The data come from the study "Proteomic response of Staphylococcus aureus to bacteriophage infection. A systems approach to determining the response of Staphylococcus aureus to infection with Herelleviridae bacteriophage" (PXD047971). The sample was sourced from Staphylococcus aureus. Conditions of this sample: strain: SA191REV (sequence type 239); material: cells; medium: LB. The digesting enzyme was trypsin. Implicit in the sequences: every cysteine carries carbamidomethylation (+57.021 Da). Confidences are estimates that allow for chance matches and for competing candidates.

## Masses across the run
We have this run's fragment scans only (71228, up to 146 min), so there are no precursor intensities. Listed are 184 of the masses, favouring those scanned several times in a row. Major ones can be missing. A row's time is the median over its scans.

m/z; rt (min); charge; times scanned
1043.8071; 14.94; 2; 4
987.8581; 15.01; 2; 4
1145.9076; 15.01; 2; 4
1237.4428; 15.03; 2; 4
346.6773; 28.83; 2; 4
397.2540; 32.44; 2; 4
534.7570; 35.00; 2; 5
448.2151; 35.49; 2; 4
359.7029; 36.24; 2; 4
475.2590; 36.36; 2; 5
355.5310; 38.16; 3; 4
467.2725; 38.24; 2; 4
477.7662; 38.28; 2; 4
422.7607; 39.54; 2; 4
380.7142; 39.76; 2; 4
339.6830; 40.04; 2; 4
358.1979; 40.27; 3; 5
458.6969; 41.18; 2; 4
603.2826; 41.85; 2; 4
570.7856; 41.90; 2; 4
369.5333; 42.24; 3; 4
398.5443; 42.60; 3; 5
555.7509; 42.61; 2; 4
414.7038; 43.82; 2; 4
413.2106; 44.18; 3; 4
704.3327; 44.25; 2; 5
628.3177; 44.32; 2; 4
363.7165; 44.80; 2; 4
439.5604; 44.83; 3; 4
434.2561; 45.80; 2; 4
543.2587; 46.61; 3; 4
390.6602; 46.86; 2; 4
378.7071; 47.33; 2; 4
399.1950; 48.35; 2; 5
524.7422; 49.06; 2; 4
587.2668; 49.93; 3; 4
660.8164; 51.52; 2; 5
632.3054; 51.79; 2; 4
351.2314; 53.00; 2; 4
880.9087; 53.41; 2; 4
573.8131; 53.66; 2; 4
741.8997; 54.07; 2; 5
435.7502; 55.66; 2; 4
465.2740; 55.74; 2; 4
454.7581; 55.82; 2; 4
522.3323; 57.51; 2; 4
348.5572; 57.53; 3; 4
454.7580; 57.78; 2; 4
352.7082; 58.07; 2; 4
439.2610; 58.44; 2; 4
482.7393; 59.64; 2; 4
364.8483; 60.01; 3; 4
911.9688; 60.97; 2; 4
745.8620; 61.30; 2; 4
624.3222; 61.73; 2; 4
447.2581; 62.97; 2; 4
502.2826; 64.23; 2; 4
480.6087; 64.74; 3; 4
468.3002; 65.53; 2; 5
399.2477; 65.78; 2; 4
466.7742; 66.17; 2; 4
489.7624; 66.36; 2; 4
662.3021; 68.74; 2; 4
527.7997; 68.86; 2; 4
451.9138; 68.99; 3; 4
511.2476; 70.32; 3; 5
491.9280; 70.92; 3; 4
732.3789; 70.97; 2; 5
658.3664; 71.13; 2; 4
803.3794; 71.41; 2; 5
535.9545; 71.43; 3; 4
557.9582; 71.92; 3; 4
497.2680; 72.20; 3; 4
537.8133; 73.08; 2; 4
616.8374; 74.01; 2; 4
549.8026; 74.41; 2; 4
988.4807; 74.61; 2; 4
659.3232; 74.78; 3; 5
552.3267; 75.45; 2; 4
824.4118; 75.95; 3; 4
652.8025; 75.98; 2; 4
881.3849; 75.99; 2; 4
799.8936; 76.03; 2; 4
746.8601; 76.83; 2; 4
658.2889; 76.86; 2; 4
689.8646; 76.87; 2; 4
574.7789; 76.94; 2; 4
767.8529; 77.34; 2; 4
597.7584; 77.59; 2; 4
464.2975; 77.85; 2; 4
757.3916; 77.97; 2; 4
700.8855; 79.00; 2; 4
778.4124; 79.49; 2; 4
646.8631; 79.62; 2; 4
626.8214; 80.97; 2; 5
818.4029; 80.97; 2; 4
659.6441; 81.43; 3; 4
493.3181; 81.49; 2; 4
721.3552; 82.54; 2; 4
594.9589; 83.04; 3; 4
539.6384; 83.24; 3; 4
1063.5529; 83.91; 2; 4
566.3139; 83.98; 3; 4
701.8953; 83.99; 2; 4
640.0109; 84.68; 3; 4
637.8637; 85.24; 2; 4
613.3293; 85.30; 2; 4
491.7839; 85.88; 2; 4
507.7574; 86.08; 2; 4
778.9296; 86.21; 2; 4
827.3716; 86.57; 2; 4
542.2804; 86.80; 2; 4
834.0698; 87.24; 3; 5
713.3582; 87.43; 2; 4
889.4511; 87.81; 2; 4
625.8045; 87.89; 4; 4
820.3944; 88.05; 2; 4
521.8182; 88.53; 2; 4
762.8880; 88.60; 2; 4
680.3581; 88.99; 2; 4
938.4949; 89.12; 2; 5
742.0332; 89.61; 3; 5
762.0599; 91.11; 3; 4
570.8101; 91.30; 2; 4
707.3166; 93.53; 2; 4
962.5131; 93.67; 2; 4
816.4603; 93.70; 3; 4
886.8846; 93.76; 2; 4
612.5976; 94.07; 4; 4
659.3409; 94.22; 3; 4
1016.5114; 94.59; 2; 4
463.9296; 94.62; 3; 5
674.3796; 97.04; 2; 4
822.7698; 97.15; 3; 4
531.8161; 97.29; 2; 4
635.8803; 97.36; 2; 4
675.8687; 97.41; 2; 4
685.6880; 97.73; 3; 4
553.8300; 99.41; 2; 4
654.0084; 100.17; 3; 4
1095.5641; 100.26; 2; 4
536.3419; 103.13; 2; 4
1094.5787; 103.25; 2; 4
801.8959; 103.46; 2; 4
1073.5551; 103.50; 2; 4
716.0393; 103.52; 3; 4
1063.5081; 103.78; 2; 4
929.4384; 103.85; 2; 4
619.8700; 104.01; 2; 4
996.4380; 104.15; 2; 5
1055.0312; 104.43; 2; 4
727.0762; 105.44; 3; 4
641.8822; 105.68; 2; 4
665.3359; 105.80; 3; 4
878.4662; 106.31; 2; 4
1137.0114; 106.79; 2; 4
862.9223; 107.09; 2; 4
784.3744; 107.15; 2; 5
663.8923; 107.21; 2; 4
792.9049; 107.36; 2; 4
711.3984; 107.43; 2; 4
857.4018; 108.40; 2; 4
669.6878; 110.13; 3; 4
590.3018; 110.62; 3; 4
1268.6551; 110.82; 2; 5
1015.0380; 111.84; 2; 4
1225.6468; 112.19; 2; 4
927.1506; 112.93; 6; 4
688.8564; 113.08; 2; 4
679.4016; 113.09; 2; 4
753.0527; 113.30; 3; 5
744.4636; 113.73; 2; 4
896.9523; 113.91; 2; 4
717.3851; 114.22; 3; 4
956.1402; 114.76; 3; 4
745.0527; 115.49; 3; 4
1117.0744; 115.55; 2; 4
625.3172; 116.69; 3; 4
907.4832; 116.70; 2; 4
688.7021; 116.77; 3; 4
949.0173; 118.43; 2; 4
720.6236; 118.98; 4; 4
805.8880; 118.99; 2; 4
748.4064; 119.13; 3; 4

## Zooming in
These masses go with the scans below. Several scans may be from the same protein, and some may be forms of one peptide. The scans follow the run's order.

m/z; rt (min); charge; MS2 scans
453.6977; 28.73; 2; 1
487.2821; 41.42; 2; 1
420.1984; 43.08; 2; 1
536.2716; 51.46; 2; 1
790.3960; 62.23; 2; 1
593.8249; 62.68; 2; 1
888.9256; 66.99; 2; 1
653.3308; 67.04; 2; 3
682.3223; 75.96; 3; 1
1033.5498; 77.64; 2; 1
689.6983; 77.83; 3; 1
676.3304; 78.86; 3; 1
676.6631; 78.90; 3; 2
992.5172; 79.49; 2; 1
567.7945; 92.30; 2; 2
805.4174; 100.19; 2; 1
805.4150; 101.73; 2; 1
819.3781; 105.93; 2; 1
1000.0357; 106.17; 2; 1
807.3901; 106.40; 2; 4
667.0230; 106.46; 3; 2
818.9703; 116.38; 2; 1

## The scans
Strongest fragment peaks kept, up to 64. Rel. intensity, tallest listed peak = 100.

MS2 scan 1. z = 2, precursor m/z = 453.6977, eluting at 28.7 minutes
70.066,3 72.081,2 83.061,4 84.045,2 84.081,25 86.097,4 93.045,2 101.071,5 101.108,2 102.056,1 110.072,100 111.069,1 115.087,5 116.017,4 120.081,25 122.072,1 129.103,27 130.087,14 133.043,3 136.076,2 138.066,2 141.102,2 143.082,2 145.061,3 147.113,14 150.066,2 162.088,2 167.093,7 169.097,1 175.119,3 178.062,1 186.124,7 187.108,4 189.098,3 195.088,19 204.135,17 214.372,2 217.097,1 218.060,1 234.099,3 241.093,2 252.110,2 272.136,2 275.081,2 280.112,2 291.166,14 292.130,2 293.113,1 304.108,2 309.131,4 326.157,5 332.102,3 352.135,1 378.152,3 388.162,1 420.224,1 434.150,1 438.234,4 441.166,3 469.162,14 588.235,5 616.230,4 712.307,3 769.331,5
Peptide matches: {"HGGGCFSGK": 0.99}
Identified fragments:
* 147.113 = y1+
* 204.135 = y2+
* 291.166 = y3+
* 438.234 = y4+
* 712.307 = y7+
* 769.331 = y8+
* 195.088 = b2+
* 252.110 = b3+
* 309.131 = b4+
* 469.162 = b5+
* 616.230 = b6+
* 352.135 = b7++
* 129.103 = y1-H2O+
* 130.087 = y1-NH3+
* 186.124 = y2-H2O+
* 187.108 = y2-NH3+
* 420.224 = y4-H2O+
* 234.099 = b3-H2O+
* 167.093 = a2+
* 441.166 = a5+
* 588.235 = a6+
* 145.061 = internal SG
* 218.060 = internal GC
* 275.081 = internal GGC
* 292.130 = internal FSG
* 332.102 = internal GGGC
* 84.081 = immonium K-NH3
* 101.108 = immonium K
* 110.072 = immonium H
* 120.081 = immonium F
* 133.043 = immonium C(cam)

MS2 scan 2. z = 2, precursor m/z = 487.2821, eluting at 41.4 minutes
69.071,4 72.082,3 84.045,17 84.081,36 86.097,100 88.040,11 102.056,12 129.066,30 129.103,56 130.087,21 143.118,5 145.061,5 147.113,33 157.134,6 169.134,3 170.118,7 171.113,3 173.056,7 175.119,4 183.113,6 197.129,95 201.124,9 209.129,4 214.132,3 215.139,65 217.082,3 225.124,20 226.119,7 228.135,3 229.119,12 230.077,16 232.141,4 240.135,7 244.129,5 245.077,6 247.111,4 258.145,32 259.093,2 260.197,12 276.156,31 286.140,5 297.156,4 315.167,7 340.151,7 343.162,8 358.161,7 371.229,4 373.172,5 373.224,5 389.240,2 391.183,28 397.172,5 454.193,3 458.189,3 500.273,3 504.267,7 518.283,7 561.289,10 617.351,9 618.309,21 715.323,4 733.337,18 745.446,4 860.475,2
Peptide matches: {"LDKVEELK": 0.99}
Identified fragments:
* 147.113 = y1+
* 260.197 = y2+
* 389.240 = y3+
* 518.283 = y4+
* 617.351 = y5+
* 745.446 = y6+
* 373.224 = y6++
* 860.475 = y7+
* 229.119 = b2+
* 129.103 = y1-H2O+
* 130.087 = y1-NH3+
* 371.229 = y3-H2O+
* 500.273 = y4-H2O+
* 201.124 = a2+
* 340.151 = internal VEE-H2O
* 358.161 = internal VEE
* 72.082 = immonium V
* 84.045 = immonium E-H2O
* 84.081 = immonium K-NH3
* 86.097 = immonium L/I
* 88.040 = immonium D
* 102.056 = immonium E

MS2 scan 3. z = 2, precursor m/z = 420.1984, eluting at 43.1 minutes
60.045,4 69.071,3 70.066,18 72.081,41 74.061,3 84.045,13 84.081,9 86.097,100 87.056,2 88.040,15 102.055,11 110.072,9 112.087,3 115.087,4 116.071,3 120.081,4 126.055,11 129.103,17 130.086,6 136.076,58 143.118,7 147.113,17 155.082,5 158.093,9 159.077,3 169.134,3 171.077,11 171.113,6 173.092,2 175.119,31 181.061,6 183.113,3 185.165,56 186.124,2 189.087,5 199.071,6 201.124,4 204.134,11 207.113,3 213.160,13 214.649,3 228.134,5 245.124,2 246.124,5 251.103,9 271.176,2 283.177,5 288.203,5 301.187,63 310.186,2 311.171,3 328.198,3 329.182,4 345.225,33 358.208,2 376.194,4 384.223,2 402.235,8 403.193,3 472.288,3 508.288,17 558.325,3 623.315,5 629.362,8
Peptide matches: {"ESDYGLR": 0.99}
Identified fragments:
* 175.119 = y1+
* 288.203 = y2+
* 345.225 = y3+
* 508.288 = y4+
* 623.315 = y5+
* 158.093 = y1-NH3+
* 271.176 = y2-NH3+
* 328.198 = y3-NH3+
* 199.071 = b2-H2O+
* 102.055 = a1+
* 189.087 = a2+
* 60.045 = immonium S
* 84.045 = immonium E-H2O
* 86.097 = immonium L/I
* 88.040 = immonium D
* 112.087 = immonium R-NH3
* 136.076 = immonium Y

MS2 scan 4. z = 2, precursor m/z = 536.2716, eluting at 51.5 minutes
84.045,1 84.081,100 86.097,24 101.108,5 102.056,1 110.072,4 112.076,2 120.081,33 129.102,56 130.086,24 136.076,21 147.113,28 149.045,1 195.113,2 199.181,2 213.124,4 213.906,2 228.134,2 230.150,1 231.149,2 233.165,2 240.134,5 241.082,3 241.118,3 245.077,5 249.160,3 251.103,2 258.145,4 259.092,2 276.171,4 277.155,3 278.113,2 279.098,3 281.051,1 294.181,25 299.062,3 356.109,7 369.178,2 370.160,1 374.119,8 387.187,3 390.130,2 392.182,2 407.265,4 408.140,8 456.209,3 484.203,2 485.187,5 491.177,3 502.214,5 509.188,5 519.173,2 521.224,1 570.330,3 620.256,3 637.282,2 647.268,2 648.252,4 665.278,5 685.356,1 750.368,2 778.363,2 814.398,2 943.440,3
Peptide matches: {"KEEDYIFK": 0.99}
Identified fragments:
* 147.113 = y1+
* 294.181 = y2+
* 407.265 = y3+
* 570.330 = y4+
* 685.356 = y5+
* 814.398 = y6+
* 943.440 = y7+
* 258.145 = b2+
* 387.187 = b3+
* 502.214 = b4+
* 665.278 = b5+
* 778.363 = b6+
* 129.102 = y1-H2O+
* 130.086 = y1-NH3+
* 276.171 = y2-H2O+
* 277.155 = y2-NH3+
* 240.134 = b2-H2O+
* 241.118 = b2-NH3+
* 369.178 = b3-H2O+
* 370.160 = b3-NH3+
* 484.203 = b4-H2O+
* 485.187 = b4-NH3+
* 647.268 = b5-H2O+
* 648.252 = b5-NH3+
* 101.108 = a1+
* 230.150 = a2+
* 637.282 = a5+
* 750.368 = a6+
* 241.082 = internal EE-H2O
* 245.077 = internal ED
* 251.103 = internal DY-CO
* 259.092 = internal EE
* 279.098 = internal DY
* 356.109 = internal EED-H2O
* 374.119 = internal EED
* 390.130 = internal EDY-H2O
* 392.182 = internal DYI
* 408.140 = internal EDY
* 521.224 = internal EDYI
* 84.045 = immonium E-H2O
* 84.081 = immonium K-NH3
* 86.097 = immonium L/I
* 102.056 = immonium E
* 120.081 = immonium F
* 136.076 = immonium Y

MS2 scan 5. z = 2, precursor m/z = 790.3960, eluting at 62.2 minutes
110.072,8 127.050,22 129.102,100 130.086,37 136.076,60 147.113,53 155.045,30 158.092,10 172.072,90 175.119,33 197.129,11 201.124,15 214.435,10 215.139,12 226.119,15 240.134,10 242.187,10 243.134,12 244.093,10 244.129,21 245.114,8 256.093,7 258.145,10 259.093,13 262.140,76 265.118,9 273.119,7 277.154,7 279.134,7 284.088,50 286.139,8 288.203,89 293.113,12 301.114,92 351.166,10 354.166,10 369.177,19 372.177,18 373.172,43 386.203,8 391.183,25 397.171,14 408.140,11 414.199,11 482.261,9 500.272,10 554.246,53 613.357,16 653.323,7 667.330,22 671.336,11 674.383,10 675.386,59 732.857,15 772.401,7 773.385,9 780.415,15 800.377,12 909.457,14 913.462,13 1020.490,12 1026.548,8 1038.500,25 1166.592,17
Peptide matches: {"GNELKEELLYEDK": 0.99}
Identified fragments:
* 147.113 = y1+
* 262.140 = y2+
* 391.183 = y3+
* 554.246 = y4+
* 667.330 = y5+
* 780.415 = y6+
* 909.457 = y7+
* 1038.500 = y8+
* 1166.592 = y9+
* 172.072 = b2+
* 301.114 = b3+
* 414.199 = b4+
* 671.336 = b6+
* 800.377 = b7+
* 913.462 = b8+
* 1026.548 = b9+
* 129.102 = y1-H2O+
* 130.086 = y1-NH3+
* 244.129 = y2-H2O+
* 245.114 = y2-NH3+
* 373.172 = y3-H2O+
* 1020.490 = y8-H2O+
* 155.045 = b2-NH3+
* 284.088 = b3-NH3+
* 397.171 = b4-NH3+
* 653.323 = b6-H2O+
* 273.119 = a3+
* 386.203 = a4+
* 215.139 = internal EL-CO
* 240.134 = internal KE-H2O
* 242.187 = internal LK
* 243.134 = internal EL
* 244.093 = internal NE
* 258.145 = internal KE
* 259.093 = internal EE
* 265.118 = internal YE-CO
* 277.154 = internal LY
* 293.113 = internal YE
* 354.166 = internal EEL-H2O
* 372.177 = internal EEL
* 408.140 = internal YED
* 500.272 = internal ELKE
* 136.076 = immonium Y

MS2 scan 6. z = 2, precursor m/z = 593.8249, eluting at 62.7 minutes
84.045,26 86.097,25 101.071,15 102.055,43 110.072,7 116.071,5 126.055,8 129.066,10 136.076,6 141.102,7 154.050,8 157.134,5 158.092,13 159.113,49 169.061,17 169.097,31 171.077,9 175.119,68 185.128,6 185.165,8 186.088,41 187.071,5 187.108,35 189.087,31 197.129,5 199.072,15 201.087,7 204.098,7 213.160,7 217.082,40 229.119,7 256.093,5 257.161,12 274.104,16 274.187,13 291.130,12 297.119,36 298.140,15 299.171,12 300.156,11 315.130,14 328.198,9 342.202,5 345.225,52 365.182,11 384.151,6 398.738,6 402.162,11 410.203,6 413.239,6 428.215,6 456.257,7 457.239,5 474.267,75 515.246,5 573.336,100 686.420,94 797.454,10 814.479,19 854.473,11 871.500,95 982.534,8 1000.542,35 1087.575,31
Peptide matches: {"VSEGQLVEAVR": 0.99}
Identified fragments:
* 175.119 = y1+
* 274.187 = y2+
* 345.225 = y3+
* 474.267 = y4+
* 573.336 = y5+
* 686.420 = y6+
* 814.479 = y7+
* 871.500 = y8+
* 1000.542 = y9+
* 1087.575 = y10+
* 187.108 = b2+
* 158.092 = y1-NH3+
* 257.161 = y2-NH3+
* 328.198 = y3-NH3+
* 456.257 = y4-H2O+
* 457.239 = y4-NH3+
* 797.454 = y7-NH3+
* 398.738 = y7-H2O++
* 854.473 = y8-NH3+
* 982.534 = y9-H2O+
* 169.097 = b2-H2O+
* 298.140 = b3-H2O+
* 159.113 = a2+
* 169.061 = internal EG-H2O
* 185.165 = internal LV-CO
* 186.088 = internal GQ
* 187.071 = internal EG
* 189.087 = internal SE-CO
* 199.072 = internal SE-H2O
* 201.087 = internal EA
* 213.160 = internal LV
* 217.082 = internal SE
* 229.119 = internal VE
* 256.093 = internal SEG-H2O
* 274.104 = internal SEG
* 297.119 = internal EGQ-H2O
* 299.171 = internal GQL
* 300.156 = internal VEA
* 315.130 = internal EGQ
* 342.202 = internal LVE
* 402.162 = internal SEGQ
* 413.239 = internal LVEA
* 428.215 = internal EGQL
* 84.045 = immonium E-H2O
* 86.097 = immonium L/I
* 101.071 = immonium Q
* 102.055 = immonium E

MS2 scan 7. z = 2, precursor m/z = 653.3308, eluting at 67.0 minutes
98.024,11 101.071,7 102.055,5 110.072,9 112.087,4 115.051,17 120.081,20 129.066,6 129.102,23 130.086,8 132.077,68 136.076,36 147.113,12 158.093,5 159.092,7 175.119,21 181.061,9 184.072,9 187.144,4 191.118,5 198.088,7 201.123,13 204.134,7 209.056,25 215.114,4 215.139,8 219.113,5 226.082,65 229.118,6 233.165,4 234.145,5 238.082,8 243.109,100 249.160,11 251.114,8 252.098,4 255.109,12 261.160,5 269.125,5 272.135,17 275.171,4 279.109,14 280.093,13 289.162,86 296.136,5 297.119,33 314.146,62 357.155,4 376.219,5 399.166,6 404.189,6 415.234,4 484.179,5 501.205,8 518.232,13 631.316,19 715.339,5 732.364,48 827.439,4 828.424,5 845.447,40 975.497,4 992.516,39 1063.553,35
Peptide matches: {"NQAFLTLNDNR": 0.99}
Identified fragments:
* 175.119 = y1+
* 289.162 = y2+
* 404.189 = y3+
* 518.232 = y4+
* 631.316 = y5+
* 732.364 = y6+
* 845.447 = y7+
* 992.516 = y8+
* 1063.553 = y9+
* 243.109 = b2+
* 314.146 = b3+
* 158.093 = y1-NH3+
* 272.135 = y2-NH3+
* 501.205 = y4-NH3+
* 715.339 = y6-NH3+
* 827.439 = y7-H2O+
* 828.424 = y7-NH3+
* 975.497 = y8-NH3+
* 226.082 = b2-NH3+
* 296.136 = b3-H2O+
* 297.119 = b3-NH3+
* 215.114 = a2+
* 187.144 = internal LT-CO
* 191.118 = internal AF-CO
* 215.139 = internal LT
* 219.113 = internal AF
* 233.165 = internal FL-CO
* 261.160 = internal FL
* 101.071 = immonium Q
* 112.087 = immonium R-NH3
* 120.081 = immonium F

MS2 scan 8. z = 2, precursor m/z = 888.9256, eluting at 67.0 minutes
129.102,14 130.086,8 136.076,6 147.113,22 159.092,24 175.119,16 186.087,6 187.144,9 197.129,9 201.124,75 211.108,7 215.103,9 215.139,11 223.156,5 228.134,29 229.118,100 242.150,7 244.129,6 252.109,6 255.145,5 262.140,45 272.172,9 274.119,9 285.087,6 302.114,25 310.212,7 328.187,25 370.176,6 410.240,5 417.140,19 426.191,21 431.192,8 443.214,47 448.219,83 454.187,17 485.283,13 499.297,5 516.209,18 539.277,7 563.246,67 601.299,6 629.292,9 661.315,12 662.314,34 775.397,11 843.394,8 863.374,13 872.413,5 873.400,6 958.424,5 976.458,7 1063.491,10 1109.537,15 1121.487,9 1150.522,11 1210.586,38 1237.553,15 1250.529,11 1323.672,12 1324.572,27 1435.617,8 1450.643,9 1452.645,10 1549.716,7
Peptide matches: {"VQVTVEYDENDNPVR": 0.90}
Identified fragments:
* 175.119 = y1+
* 485.283 = y4+
* 843.394 = y7+
* 958.424 = y8+
* 1121.487 = y9+
* 1250.529 = y10+
* 1450.643 = y12+
* 1549.716 = y13+
* 228.134 = b2+
* 1063.491 = b9+
* 211.108 = b2-NH3+
* 410.240 = b4-H2O+
* 136.076 = immonium Y

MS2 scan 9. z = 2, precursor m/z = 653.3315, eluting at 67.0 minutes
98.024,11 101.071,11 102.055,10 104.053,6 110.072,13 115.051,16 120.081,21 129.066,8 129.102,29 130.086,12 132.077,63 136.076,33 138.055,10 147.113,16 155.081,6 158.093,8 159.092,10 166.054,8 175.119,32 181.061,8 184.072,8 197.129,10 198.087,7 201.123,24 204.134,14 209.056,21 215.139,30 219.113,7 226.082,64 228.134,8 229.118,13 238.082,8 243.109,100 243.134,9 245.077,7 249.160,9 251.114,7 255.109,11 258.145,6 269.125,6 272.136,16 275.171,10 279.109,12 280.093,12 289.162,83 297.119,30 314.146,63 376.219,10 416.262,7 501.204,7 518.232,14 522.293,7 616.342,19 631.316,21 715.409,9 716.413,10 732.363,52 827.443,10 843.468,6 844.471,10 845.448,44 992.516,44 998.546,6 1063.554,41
Same precursor as scan 7 and at about the same time. The peaks in common include scan 7's y1+, y2+, y4+, y5+, y6+, y7+, y8+ and y9+.
Peptide matches: {"NQAFLTLNDNR": 0.99}
Identified fragments:
* 175.119 = y1+
* 289.162 = y2+
* 518.232 = y4+
* 631.316 = y5+
* 732.363 = y6+
* 845.448 = y7+
* 992.516 = y8+
* 1063.554 = y9+
* 243.109 = b2+
* 314.146 = b3+
* 158.093 = y1-NH3+
* 272.136 = y2-NH3+
* 501.204 = y4-NH3+
* 827.443 = y7-H2O+
* 226.082 = b2-NH3+
* 297.119 = b3-NH3+
* 197.129 = internal LT-H2O
* 215.139 = internal LT
* 219.113 = internal AF
* 228.134 = internal LN
* 101.071 = immonium Q
* 120.081 = immonium F

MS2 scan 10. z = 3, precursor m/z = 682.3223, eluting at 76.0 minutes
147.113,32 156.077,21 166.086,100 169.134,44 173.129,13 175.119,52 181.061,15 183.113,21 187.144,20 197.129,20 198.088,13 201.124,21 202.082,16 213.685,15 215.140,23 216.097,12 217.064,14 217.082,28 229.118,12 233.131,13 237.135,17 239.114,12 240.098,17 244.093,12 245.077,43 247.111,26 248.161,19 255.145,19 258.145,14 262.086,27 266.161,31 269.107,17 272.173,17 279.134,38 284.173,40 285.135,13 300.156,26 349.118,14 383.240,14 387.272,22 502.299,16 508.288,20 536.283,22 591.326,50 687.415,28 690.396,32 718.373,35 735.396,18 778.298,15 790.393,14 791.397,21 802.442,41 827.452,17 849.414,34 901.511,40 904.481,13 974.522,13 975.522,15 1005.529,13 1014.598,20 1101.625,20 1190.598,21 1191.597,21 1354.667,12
Peptide matches: {"VM(+15.99)ISN(+0.98)EYSEFHVGYVPR as its M+1 isotope": 0.85}
Identified fragments:
* 175.119 = y1+
* 272.173 = y2+
* 591.326 = y5+
* 690.396 = y6+
* 827.452 = y7+
* 974.522 = y8+
* 1190.598 = y10+
* 247.111 = b2+
* 255.145 = y2-NH3+
* 183.113 = b2-CH4SO+
* 975.522 = y8+ iso1
* 1191.597 = y10+ iso1

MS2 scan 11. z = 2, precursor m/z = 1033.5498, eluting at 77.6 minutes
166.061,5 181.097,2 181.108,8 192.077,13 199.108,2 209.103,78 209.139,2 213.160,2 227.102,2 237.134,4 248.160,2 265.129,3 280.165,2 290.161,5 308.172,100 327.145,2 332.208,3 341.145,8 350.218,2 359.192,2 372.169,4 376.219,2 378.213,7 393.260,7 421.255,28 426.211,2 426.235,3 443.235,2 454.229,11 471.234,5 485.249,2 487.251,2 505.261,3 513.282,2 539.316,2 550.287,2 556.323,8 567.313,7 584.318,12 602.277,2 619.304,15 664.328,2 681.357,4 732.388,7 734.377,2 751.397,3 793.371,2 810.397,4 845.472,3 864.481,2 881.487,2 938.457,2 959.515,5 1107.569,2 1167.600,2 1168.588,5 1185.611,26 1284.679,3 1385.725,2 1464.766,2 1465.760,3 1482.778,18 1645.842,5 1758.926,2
Peptide matches: {"AHVIYPTVPENLINEQTK": 0.99}
Identified fragments:
* 248.160 = y2+
* 376.219 = y3+
* 505.261 = y4+
* 619.304 = y5+
* 732.388 = y6+
* 845.472 = y7+
* 959.515 = y8+
* 1185.611 = y10+
* 1284.679 = y11+
* 1385.725 = y12+
* 1482.778 = y13+
* 1645.842 = y14+
* 1758.926 = y15+
* 209.103 = b2+
* 308.172 = b3+
* 421.255 = b4+
* 584.318 = b5+
* 881.487 = b8+
* 359.192 = y3-NH3+
* 487.251 = y4-H2O+
* 602.277 = y5-NH3+
* 1167.600 = y10-H2O+
* 1168.588 = y10-NH3+
* 1464.766 = y13-H2O+
* 1465.760 = y13-NH3+
* 290.161 = b3-H2O+
* 181.108 = a2+
* 393.260 = a4+
* 556.323 = a5+
* 181.097 = internal PT-H2O
* 199.108 = internal PT
* 209.139 = internal HV-CO
* 213.160 = internal VI
* 227.102 = internal PE
* 237.134 = internal HV
* 341.145 = internal PEN
* 350.218 = internal HVI
* 454.229 = internal PENL
* 513.282 = internal HVIY
* 567.313 = internal PENLI
* 681.357 = internal PENLIN

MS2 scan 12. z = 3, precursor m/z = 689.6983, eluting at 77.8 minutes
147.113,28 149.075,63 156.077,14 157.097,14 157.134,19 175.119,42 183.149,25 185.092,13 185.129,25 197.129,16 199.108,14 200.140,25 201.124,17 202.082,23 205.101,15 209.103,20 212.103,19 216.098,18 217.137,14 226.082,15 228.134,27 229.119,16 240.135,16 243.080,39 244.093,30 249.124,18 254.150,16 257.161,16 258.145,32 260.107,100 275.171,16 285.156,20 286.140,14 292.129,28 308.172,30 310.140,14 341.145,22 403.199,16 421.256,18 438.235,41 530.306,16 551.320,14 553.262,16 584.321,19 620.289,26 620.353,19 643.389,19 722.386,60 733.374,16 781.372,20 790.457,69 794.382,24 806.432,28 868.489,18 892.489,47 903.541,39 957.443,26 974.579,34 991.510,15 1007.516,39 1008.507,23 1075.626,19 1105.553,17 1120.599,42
Peptide matches: {"AHVIYPTVPENLIN(+0.98)EQTK": 0.25, "AHVIYPTVPENLINEQ(+0.98)TK": 0.05}
Same sequence; the site is what is uncertain.
Identified fragments (top candidate):
* 147.113 = y1+
* 620.289 = y5+
* 733.374 = y6+
* 209.103 = b2+
* 308.172 = b3+
* 421.256 = b4+
* 584.321 = b5+

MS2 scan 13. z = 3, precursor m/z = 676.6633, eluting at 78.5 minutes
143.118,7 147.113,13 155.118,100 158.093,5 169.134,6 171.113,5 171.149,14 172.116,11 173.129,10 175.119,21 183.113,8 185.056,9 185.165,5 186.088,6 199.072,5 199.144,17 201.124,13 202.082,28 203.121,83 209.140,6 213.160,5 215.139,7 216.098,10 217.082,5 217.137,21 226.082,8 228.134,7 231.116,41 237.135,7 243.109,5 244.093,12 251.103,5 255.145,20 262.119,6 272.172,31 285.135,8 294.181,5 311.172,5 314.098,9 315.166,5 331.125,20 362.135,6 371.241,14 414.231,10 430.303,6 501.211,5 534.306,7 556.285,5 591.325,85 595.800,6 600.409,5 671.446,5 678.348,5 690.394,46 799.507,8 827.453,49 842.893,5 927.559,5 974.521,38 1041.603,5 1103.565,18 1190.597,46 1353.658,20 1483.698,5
Peptide matches: {"VMISNEYSEFHVGYVPR as its M+1 isotope": 0.95}
Identified fragments:
* 175.119 = y1+
* 272.172 = y2+
* 371.241 = y3+
* 534.306 = y4+
* 591.325 = y5+
* 690.394 = y6+
* 827.453 = y7+
* 414.231 = y7++
* 974.521 = y8+
* 1103.565 = y9+
* 1190.597 = y10+
* 595.800 = y10++
* 1353.658 = y11+
* 231.116 = b2+
* 158.093 = y1-NH3+
* 255.145 = y2-NH3+
* 203.121 = a2+
* 173.129 = internal IS-CO
* 183.113 = internal IS-H2O
* 199.072 = internal SE-H2O
* 201.124 = internal IS
* 202.082 = internal SN
* 209.140 = internal HV-CO
* 216.098 = internal NE-CO
* 217.082 = internal SE
* 226.082 = internal NE-H2O
* 237.135 = internal HV
* 244.093 = internal NE
* 251.103 = internal YS
* 285.135 = internal FH
* 315.166 = internal ISN
* 331.125 = internal SNE
* 501.211 = internal SEFH

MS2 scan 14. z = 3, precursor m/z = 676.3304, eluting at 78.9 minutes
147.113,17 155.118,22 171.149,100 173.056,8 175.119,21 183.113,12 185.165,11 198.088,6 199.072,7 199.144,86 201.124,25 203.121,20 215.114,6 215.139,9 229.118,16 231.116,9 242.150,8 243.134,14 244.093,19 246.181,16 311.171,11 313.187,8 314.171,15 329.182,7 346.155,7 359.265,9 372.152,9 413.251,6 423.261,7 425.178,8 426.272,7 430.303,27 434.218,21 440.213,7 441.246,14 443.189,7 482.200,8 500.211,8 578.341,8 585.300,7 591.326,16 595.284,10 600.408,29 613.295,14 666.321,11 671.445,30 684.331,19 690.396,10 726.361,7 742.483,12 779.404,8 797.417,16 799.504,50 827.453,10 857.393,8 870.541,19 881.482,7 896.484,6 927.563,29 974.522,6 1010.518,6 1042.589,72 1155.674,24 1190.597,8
Peptide matches: {"VMISNEYSEFHVGYVPR": 0.90}
Identified fragments:
* 175.119 = y1+
* 591.326 = y5+
* 690.396 = y6+
* 827.453 = y7+
* 974.522 = y8+
* 1190.597 = y10+
* 231.116 = b2+
* 203.121 = a2+

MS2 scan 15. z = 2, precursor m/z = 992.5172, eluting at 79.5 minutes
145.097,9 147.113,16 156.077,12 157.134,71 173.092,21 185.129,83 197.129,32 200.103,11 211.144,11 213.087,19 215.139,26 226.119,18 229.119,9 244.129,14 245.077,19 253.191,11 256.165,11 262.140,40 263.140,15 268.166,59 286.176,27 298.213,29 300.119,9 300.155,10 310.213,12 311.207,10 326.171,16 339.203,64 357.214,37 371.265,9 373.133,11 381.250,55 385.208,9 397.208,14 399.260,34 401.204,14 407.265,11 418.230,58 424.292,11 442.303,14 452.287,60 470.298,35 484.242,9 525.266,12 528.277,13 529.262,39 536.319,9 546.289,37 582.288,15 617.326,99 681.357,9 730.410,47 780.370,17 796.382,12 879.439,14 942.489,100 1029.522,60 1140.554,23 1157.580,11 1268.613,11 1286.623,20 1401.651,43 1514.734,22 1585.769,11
Peptide matches: {"AILTAIDEQSPDIAQGVDK": 0.99}
Identified fragments:
* 147.113 = y1+
* 262.140 = y2+
* 418.230 = y4+
* 546.289 = y5+
* 617.326 = y6+
* 730.410 = y7+
* 942.489 = y9+
* 1029.522 = y10+
* 1157.580 = y11+
* 1286.623 = y12+
* 1401.651 = y13+
* 1514.734 = y14+
* 1585.769 = y15+
* 185.129 = b2+
* 298.213 = b3+
* 399.260 = b4+
* 470.298 = b5+
* 244.129 = y2-H2O+
* 401.204 = y4-NH3+
* 528.277 = y5-H2O+
* 529.262 = y5-NH3+
* 1140.554 = y11-NH3+
* 1268.613 = y12-H2O+
* 381.250 = b4-H2O+
* 452.287 = b5-H2O+
* 157.134 = a2+
* 371.265 = a4+
* 442.303 = a5+
* 145.097 = internal TA-CO
* 173.092 = internal TA
* 197.129 = internal LT-H2O
* 200.103 = internal AQ
* 213.087 = internal PD
* 215.139 = internal LT
* 229.119 = internal ID
* 245.077 = internal DE
* 268.166 = internal LTA-H2O
* 286.176 = internal LTA
* 300.119 = internal SPD
* 300.155 = internal AID
* 326.171 = internal PDI
* 373.133 = internal DEQ
* 397.208 = internal PDIA
* 525.266 = internal PDIAQ
* 582.288 = internal PDIAQG

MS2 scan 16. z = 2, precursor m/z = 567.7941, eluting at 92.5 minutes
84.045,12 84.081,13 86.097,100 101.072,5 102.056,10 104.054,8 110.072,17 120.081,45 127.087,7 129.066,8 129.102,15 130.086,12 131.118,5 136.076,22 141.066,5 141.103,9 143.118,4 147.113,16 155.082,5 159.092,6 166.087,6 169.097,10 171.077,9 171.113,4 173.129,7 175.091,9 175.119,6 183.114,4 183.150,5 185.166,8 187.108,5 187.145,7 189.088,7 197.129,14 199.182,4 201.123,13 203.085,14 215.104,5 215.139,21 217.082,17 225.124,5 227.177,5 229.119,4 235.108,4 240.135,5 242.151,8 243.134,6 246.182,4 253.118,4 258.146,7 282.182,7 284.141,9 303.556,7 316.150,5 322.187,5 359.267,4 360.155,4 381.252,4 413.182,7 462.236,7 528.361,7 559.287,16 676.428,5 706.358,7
Peptide matches: {"TDVLFPWEK": 0.99}
Identified fragments:
* 147.113 = y1+
* 462.236 = y3+
* 559.287 = y4+
* 706.358 = y5+
* 217.082 = b2+
* 316.150 = b3+
* 129.102 = y1-H2O+
* 130.086 = y1-NH3+
* 258.146 = y2-H2O+
* 189.088 = a2+
* 413.182 = internal PWE
* 84.045 = immonium E-H2O
* 84.081 = immonium K-NH3
* 86.097 = immonium L/I
* 102.056 = immonium E
* 120.081 = immonium F
* 159.092 = immonium W

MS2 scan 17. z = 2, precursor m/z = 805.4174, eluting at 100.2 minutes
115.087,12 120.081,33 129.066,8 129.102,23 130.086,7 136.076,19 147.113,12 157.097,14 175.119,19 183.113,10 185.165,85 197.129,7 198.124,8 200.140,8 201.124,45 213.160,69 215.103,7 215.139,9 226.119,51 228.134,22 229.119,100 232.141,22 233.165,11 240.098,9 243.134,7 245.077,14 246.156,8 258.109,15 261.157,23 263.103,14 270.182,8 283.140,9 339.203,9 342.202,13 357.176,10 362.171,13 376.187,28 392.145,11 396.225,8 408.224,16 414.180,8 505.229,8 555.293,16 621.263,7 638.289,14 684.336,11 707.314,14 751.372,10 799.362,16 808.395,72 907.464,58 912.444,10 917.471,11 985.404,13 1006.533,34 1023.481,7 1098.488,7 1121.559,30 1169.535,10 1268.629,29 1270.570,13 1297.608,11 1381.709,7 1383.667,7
Peptide matches: {"VEIFDVVGLNYEGR": 0.99}
Identified fragments:
* 175.119 = y1+
* 232.141 = y2+
* 638.289 = y5+
* 751.372 = y6+
* 808.395 = y7+
* 907.464 = y8+
* 1006.533 = y9+
* 1121.559 = y10+
* 1268.629 = y11+
* 1381.709 = y12+
* 229.119 = b2+
* 342.202 = b3+
* 621.263 = y5-NH3+
* 201.124 = a2+
* 129.102 = internal VG-CO
* 157.097 = internal VG
* 200.140 = internal LN-CO
* 215.103 = internal DV
* 215.139 = internal EI-CO
* 228.134 = internal LN
* 243.134 = internal EI
* 263.103 = internal FD
* 270.182 = internal VGL
* 362.171 = internal FDV
* 376.187 = internal IFD
* 505.229 = internal EIFD
* 120.081 = immonium F
* 136.076 = immonium Y
Another precursor seems to contribute: VLVGAEQLDEFFNK, charge 2, m/z 804.92; its peaks: y1+ 147.113, b2+ 213.160, y2+ 261.157, y3+ 408.224, y4+ 555.293, y5+ 684.336, y6+ 799.362, y7+ 912.444, y11+ 1297.608

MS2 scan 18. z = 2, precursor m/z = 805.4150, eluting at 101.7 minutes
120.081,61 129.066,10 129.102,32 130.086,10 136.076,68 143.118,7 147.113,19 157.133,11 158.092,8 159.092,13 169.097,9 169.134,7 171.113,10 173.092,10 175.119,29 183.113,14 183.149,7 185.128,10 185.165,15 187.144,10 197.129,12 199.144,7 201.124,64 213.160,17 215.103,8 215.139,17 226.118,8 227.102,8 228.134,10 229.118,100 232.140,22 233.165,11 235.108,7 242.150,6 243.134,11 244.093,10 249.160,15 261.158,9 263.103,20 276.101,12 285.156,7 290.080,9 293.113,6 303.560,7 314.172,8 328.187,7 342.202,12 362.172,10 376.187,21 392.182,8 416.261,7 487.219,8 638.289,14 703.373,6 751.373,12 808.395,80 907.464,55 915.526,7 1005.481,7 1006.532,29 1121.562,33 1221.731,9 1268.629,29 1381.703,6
Same precursor as scan 17, but 2 min later. The peaks in common include scan 17's y5+, y6+, y7+, y8+, y9+, y10+, y11+ and y12+.
Peptide matches: {"VEIFDVVGLNYEGR": 0.99}
Identified fragments:
* 175.119 = y1+
* 232.140 = y2+
* 638.289 = y5+
* 751.373 = y6+
* 808.395 = y7+
* 907.464 = y8+
* 1006.532 = y9+
* 1121.562 = y10+
* 1268.629 = y11+
* 1381.703 = y12+
* 229.118 = b2+
* 342.202 = b3+
* 703.373 = b6+
* 158.092 = y1-NH3+
* 201.124 = a2+
* 143.118 = internal GL-CO
* 171.113 = internal GL
* 199.144 = internal VV
* 215.103 = internal DV
* 215.139 = internal EI-CO
* 228.134 = internal LN
* 233.165 = internal IF-CO
* 235.108 = internal FD-CO
* 243.134 = internal EI
* 261.158 = internal IF
* 263.103 = internal FD
* 285.156 = internal GLN
* 293.113 = internal YE
* 314.172 = internal DVV
* 362.172 = internal FDV
* 376.187 = internal IFD
* 120.081 = immonium F
* 136.076 = immonium Y

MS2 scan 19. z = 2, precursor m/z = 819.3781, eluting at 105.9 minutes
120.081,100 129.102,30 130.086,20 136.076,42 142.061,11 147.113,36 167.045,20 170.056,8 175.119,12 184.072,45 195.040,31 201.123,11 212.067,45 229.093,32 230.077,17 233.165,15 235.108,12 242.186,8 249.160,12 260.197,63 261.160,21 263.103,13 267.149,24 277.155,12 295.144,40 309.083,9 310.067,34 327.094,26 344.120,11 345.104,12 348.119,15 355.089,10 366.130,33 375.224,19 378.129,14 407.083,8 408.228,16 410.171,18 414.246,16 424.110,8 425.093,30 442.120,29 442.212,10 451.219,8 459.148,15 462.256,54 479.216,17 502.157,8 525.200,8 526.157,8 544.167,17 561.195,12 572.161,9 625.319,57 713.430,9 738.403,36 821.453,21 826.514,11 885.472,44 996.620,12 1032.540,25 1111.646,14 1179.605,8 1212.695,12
Peptide matches: {"NNDDFFFLYSDLK": 0.99}
Identified fragments:
* 147.113 = y1+
* 260.197 = y2+
* 375.224 = y3+
* 462.256 = y4+
* 625.319 = y5+
* 738.403 = y6+
* 885.472 = y7+
* 1032.540 = y8+
* 1179.605 = y9+
* 229.093 = b2+
* 344.120 = b3+
* 459.148 = b4+
* 129.102 = y1-H2O+
* 130.086 = y1-NH3+
* 242.186 = y2-H2O+
* 212.067 = b2-NH3+
* 327.094 = b3-NH3+
* 442.120 = b4-NH3+
* 230.077 = internal ND
* 233.165 = internal FL-CO
* 235.108 = internal DF-CO
* 249.160 = internal LY-CO
* 261.160 = internal FL
* 263.103 = internal DF
* 267.149 = internal FF-CO
* 277.155 = internal LY
* 295.144 = internal FF
* 345.104 = internal NDD
* 348.119 = internal YSD-H2O
* 366.130 = internal YSD
* 378.129 = internal DDF
* 408.228 = internal FFL
* 410.171 = internal DFF
* 442.212 = internal FFF
* 479.216 = internal LYSD
* 525.200 = internal DDFF
* 120.081 = immonium F
* 136.076 = immonium Y

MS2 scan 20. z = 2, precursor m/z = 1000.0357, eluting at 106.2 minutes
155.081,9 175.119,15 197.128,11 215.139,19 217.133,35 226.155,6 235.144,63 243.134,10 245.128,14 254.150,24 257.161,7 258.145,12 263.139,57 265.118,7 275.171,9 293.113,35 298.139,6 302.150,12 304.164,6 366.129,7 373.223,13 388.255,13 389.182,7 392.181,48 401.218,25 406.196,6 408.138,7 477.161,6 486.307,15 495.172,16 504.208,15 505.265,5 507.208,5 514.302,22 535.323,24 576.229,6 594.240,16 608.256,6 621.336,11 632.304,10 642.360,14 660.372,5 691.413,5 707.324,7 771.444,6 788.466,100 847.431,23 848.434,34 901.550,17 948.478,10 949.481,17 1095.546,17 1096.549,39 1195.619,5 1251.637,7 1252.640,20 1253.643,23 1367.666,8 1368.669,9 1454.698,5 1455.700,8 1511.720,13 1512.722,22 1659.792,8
Peptide matches: {"VYEISDYEVIPGVFLQK": 0.90}
Identified fragments:
* 275.171 = y2+
* 388.255 = y3+
* 535.323 = y4+
* 691.413 = y6+
* 788.466 = y7+
* 901.550 = y8+
* 263.139 = b2+
* 392.181 = b3+
* 505.265 = b4+
* 707.324 = b6+
* 257.161 = y2-H2O+
* 258.145 = y2-NH3+
* 771.444 = y7-NH3+
* 245.128 = b2-H2O+
* 235.144 = a2+
* 254.150 = internal PGV
* 304.164 = internal GVF
* 366.129 = internal SDY
* 401.218 = internal PGVF
* 406.196 = internal YEI
* 408.138 = internal DYE
* 495.172 = internal SDYE
* 507.208 = internal DYEV
* 514.302 = internal PGVFL
* 642.360 = internal PGVFLQ

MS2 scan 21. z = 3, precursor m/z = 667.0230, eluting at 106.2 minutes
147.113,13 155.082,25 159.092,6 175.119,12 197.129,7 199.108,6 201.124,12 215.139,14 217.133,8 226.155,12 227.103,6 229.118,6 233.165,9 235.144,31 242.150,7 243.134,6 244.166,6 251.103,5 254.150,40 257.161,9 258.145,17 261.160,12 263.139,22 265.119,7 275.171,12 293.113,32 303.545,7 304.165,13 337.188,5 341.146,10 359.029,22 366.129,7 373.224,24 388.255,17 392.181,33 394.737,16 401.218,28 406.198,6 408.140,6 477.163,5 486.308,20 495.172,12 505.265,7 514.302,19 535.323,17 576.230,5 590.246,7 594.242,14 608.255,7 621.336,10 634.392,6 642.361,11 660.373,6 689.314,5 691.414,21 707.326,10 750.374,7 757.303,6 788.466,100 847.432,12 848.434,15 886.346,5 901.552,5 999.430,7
Same neutral mass as scan 20, at another charge and at about the same time. The peaks in common include scan 20's b4+, b6+, y2+, y3+, y4+, y6+, y7+ and y8+.
Peptide matches: {"VYEISDYEVIPGVFLQK": 0.90}
Identified fragments:
* 147.113 = y1+
* 275.171 = y2+
* 388.255 = y3+
* 535.323 = y4+
* 634.392 = y5+
* 691.414 = y6+
* 788.466 = y7+
* 394.737 = y7++
* 901.552 = y8+
* 263.139 = b2+
* 392.181 = b3+
* 505.265 = b4+
* 707.326 = b6+
* 999.430 = b8+
* 257.161 = y2-H2O+
* 258.145 = y2-NH3+
* 689.314 = b6-H2O+
* 235.144 = a2+
* 254.150 = internal PGV
* 304.165 = internal GVF
* 366.129 = internal SDY
* 401.218 = internal PGVF
* 406.198 = internal YEI
* 408.140 = internal DYE
* 495.172 = internal SDYE
* 514.302 = internal PGVFL
* 642.361 = internal PGVFLQ

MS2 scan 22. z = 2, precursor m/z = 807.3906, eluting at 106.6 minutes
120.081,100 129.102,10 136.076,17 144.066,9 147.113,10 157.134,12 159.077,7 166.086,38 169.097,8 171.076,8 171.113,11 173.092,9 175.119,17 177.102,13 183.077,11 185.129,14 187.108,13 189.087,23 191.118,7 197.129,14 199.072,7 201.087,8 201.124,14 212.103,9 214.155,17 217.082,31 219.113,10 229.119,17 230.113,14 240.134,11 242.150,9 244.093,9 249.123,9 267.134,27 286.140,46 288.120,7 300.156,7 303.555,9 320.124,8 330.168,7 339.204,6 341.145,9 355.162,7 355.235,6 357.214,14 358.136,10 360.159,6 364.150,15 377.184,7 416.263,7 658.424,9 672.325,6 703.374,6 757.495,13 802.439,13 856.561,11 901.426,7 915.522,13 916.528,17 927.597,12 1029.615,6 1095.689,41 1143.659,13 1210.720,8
Peptide matches: no peptide assigned
A peptide near this m/z would explain some peaks: NDQINILVATDVAAR, charge 2, m/z 806.93; its peaks: y1+ 175.119, b3+ 358.136, y4+ 416.263, y7+ 703.374, y8+ 802.439, y9+ 915.522

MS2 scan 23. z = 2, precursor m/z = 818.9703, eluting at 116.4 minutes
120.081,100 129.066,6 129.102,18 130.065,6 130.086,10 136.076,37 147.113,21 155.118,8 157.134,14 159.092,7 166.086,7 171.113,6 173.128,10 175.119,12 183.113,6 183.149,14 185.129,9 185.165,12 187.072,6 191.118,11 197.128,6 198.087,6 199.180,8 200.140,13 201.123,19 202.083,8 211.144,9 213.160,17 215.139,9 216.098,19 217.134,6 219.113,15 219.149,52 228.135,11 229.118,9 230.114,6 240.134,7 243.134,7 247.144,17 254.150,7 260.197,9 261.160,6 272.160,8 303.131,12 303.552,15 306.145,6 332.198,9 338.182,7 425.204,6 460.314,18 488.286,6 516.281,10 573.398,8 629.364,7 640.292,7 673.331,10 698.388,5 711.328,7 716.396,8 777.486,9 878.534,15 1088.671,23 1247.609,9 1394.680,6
Peptide matches: {"FVTNSPLTGFISILK": 0.99}
Identified fragments:
* 147.113 = y1+
* 260.197 = y2+
* 460.314 = y4+
* 573.398 = y5+
* 777.486 = y7+
* 878.534 = y8+
* 1088.671 = y10+
* 247.144 = b2+
* 129.102 = y1-H2O+
* 130.086 = y1-NH3+
* 219.149 = a2+
* 254.150 = internal LTG-H2O
* 272.160 = internal LTG
* 303.131 = internal TNS
* 306.145 = internal TGF
* 516.281 = internal PLTGF
* 629.364 = internal PLTGFI
* 120.081 = immonium F

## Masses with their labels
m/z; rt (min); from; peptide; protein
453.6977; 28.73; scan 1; HGGGCFSGK; metK
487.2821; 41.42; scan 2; LDKVEELK; metK
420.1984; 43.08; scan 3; ESDYGLR; HIRAN domain-containing protein (A0A0C6E488)
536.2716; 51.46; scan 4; KEEDYIFK; HIRAN domain-containing protein (A0A0C6E488)
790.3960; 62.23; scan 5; GNELKEELLYEDK; HIRAN domain-containing protein (A0A0C6E488)
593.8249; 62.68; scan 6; VSEGQLVEAVR; metK
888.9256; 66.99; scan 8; VQVTVEYDENDNPVR; metK
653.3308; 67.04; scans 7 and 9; NQAFLTLNDNR; HIRAN domain-containing protein (A0A0C6E488)
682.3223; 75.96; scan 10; VM(+15.99)ISN(+0.98)EYSEFHVGYVPR as its M+1 isotope; HIRAN domain-containing protein (A0A0C6E488)
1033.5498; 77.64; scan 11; AHVIYPTVPENLINEQTK; metK
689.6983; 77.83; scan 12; AHVIYPTVPENLIN(+0.98)EQTK (only a guess); metK, if the peptide is right
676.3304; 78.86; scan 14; VMISNEYSEFHVGYVPR; HIRAN domain-containing protein (A0A0C6E488)
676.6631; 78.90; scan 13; VMISNEYSEFHVGYVPR as its M+1 isotope; HIRAN domain-containing protein (A0A0C6E488)
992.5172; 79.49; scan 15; AILTAIDEQSPDIAQGVDK; metK
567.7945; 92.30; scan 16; TDVLFPWEK; metK
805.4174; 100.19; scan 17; VEIFDVVGLNYEGR; HIRAN domain-containing protein (A0A0C6E488)
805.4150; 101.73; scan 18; VEIFDVVGLNYEGR; HIRAN domain-containing protein (A0A0C6E488)
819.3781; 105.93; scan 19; NNDDFFFLYSDLK; HIRAN domain-containing protein (A0A0C6E488)
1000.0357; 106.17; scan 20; VYEISDYEVIPGVFLQK; HIRAN domain-containing protein (A0A0C6E488)
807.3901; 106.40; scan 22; unassigned; -
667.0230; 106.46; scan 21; VYEISDYEVIPGVFLQK; HIRAN domain-containing protein (A0A0C6E488)
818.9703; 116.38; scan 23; FVTNSPLTGFISILK; HIRAN domain-containing protein (A0A0C6E488)

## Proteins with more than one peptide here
- Scans 1, 2, 6, 8, 11, 15 and 16: 7 peptides of S-adenosylmethionine synthase (metK, P50307). These scans cover residues 93-111, 179-193, 218-235, 271-279, 334-344 and 377-393 of its 397 residues. Scan 12 may belong here too.
- Scans 3, 4, 5, 7, 9, 10, 13, 14, 17, 18, 19, 20, 21 and 23: 9 peptides of HIRAN domain-containing protein (G6Y24_09615, A0A0C6E488). These scans cover residues 52-59, 77-87, 93-107, 135-148, 161-203, 216-232 and 271-277 of its 284 residues.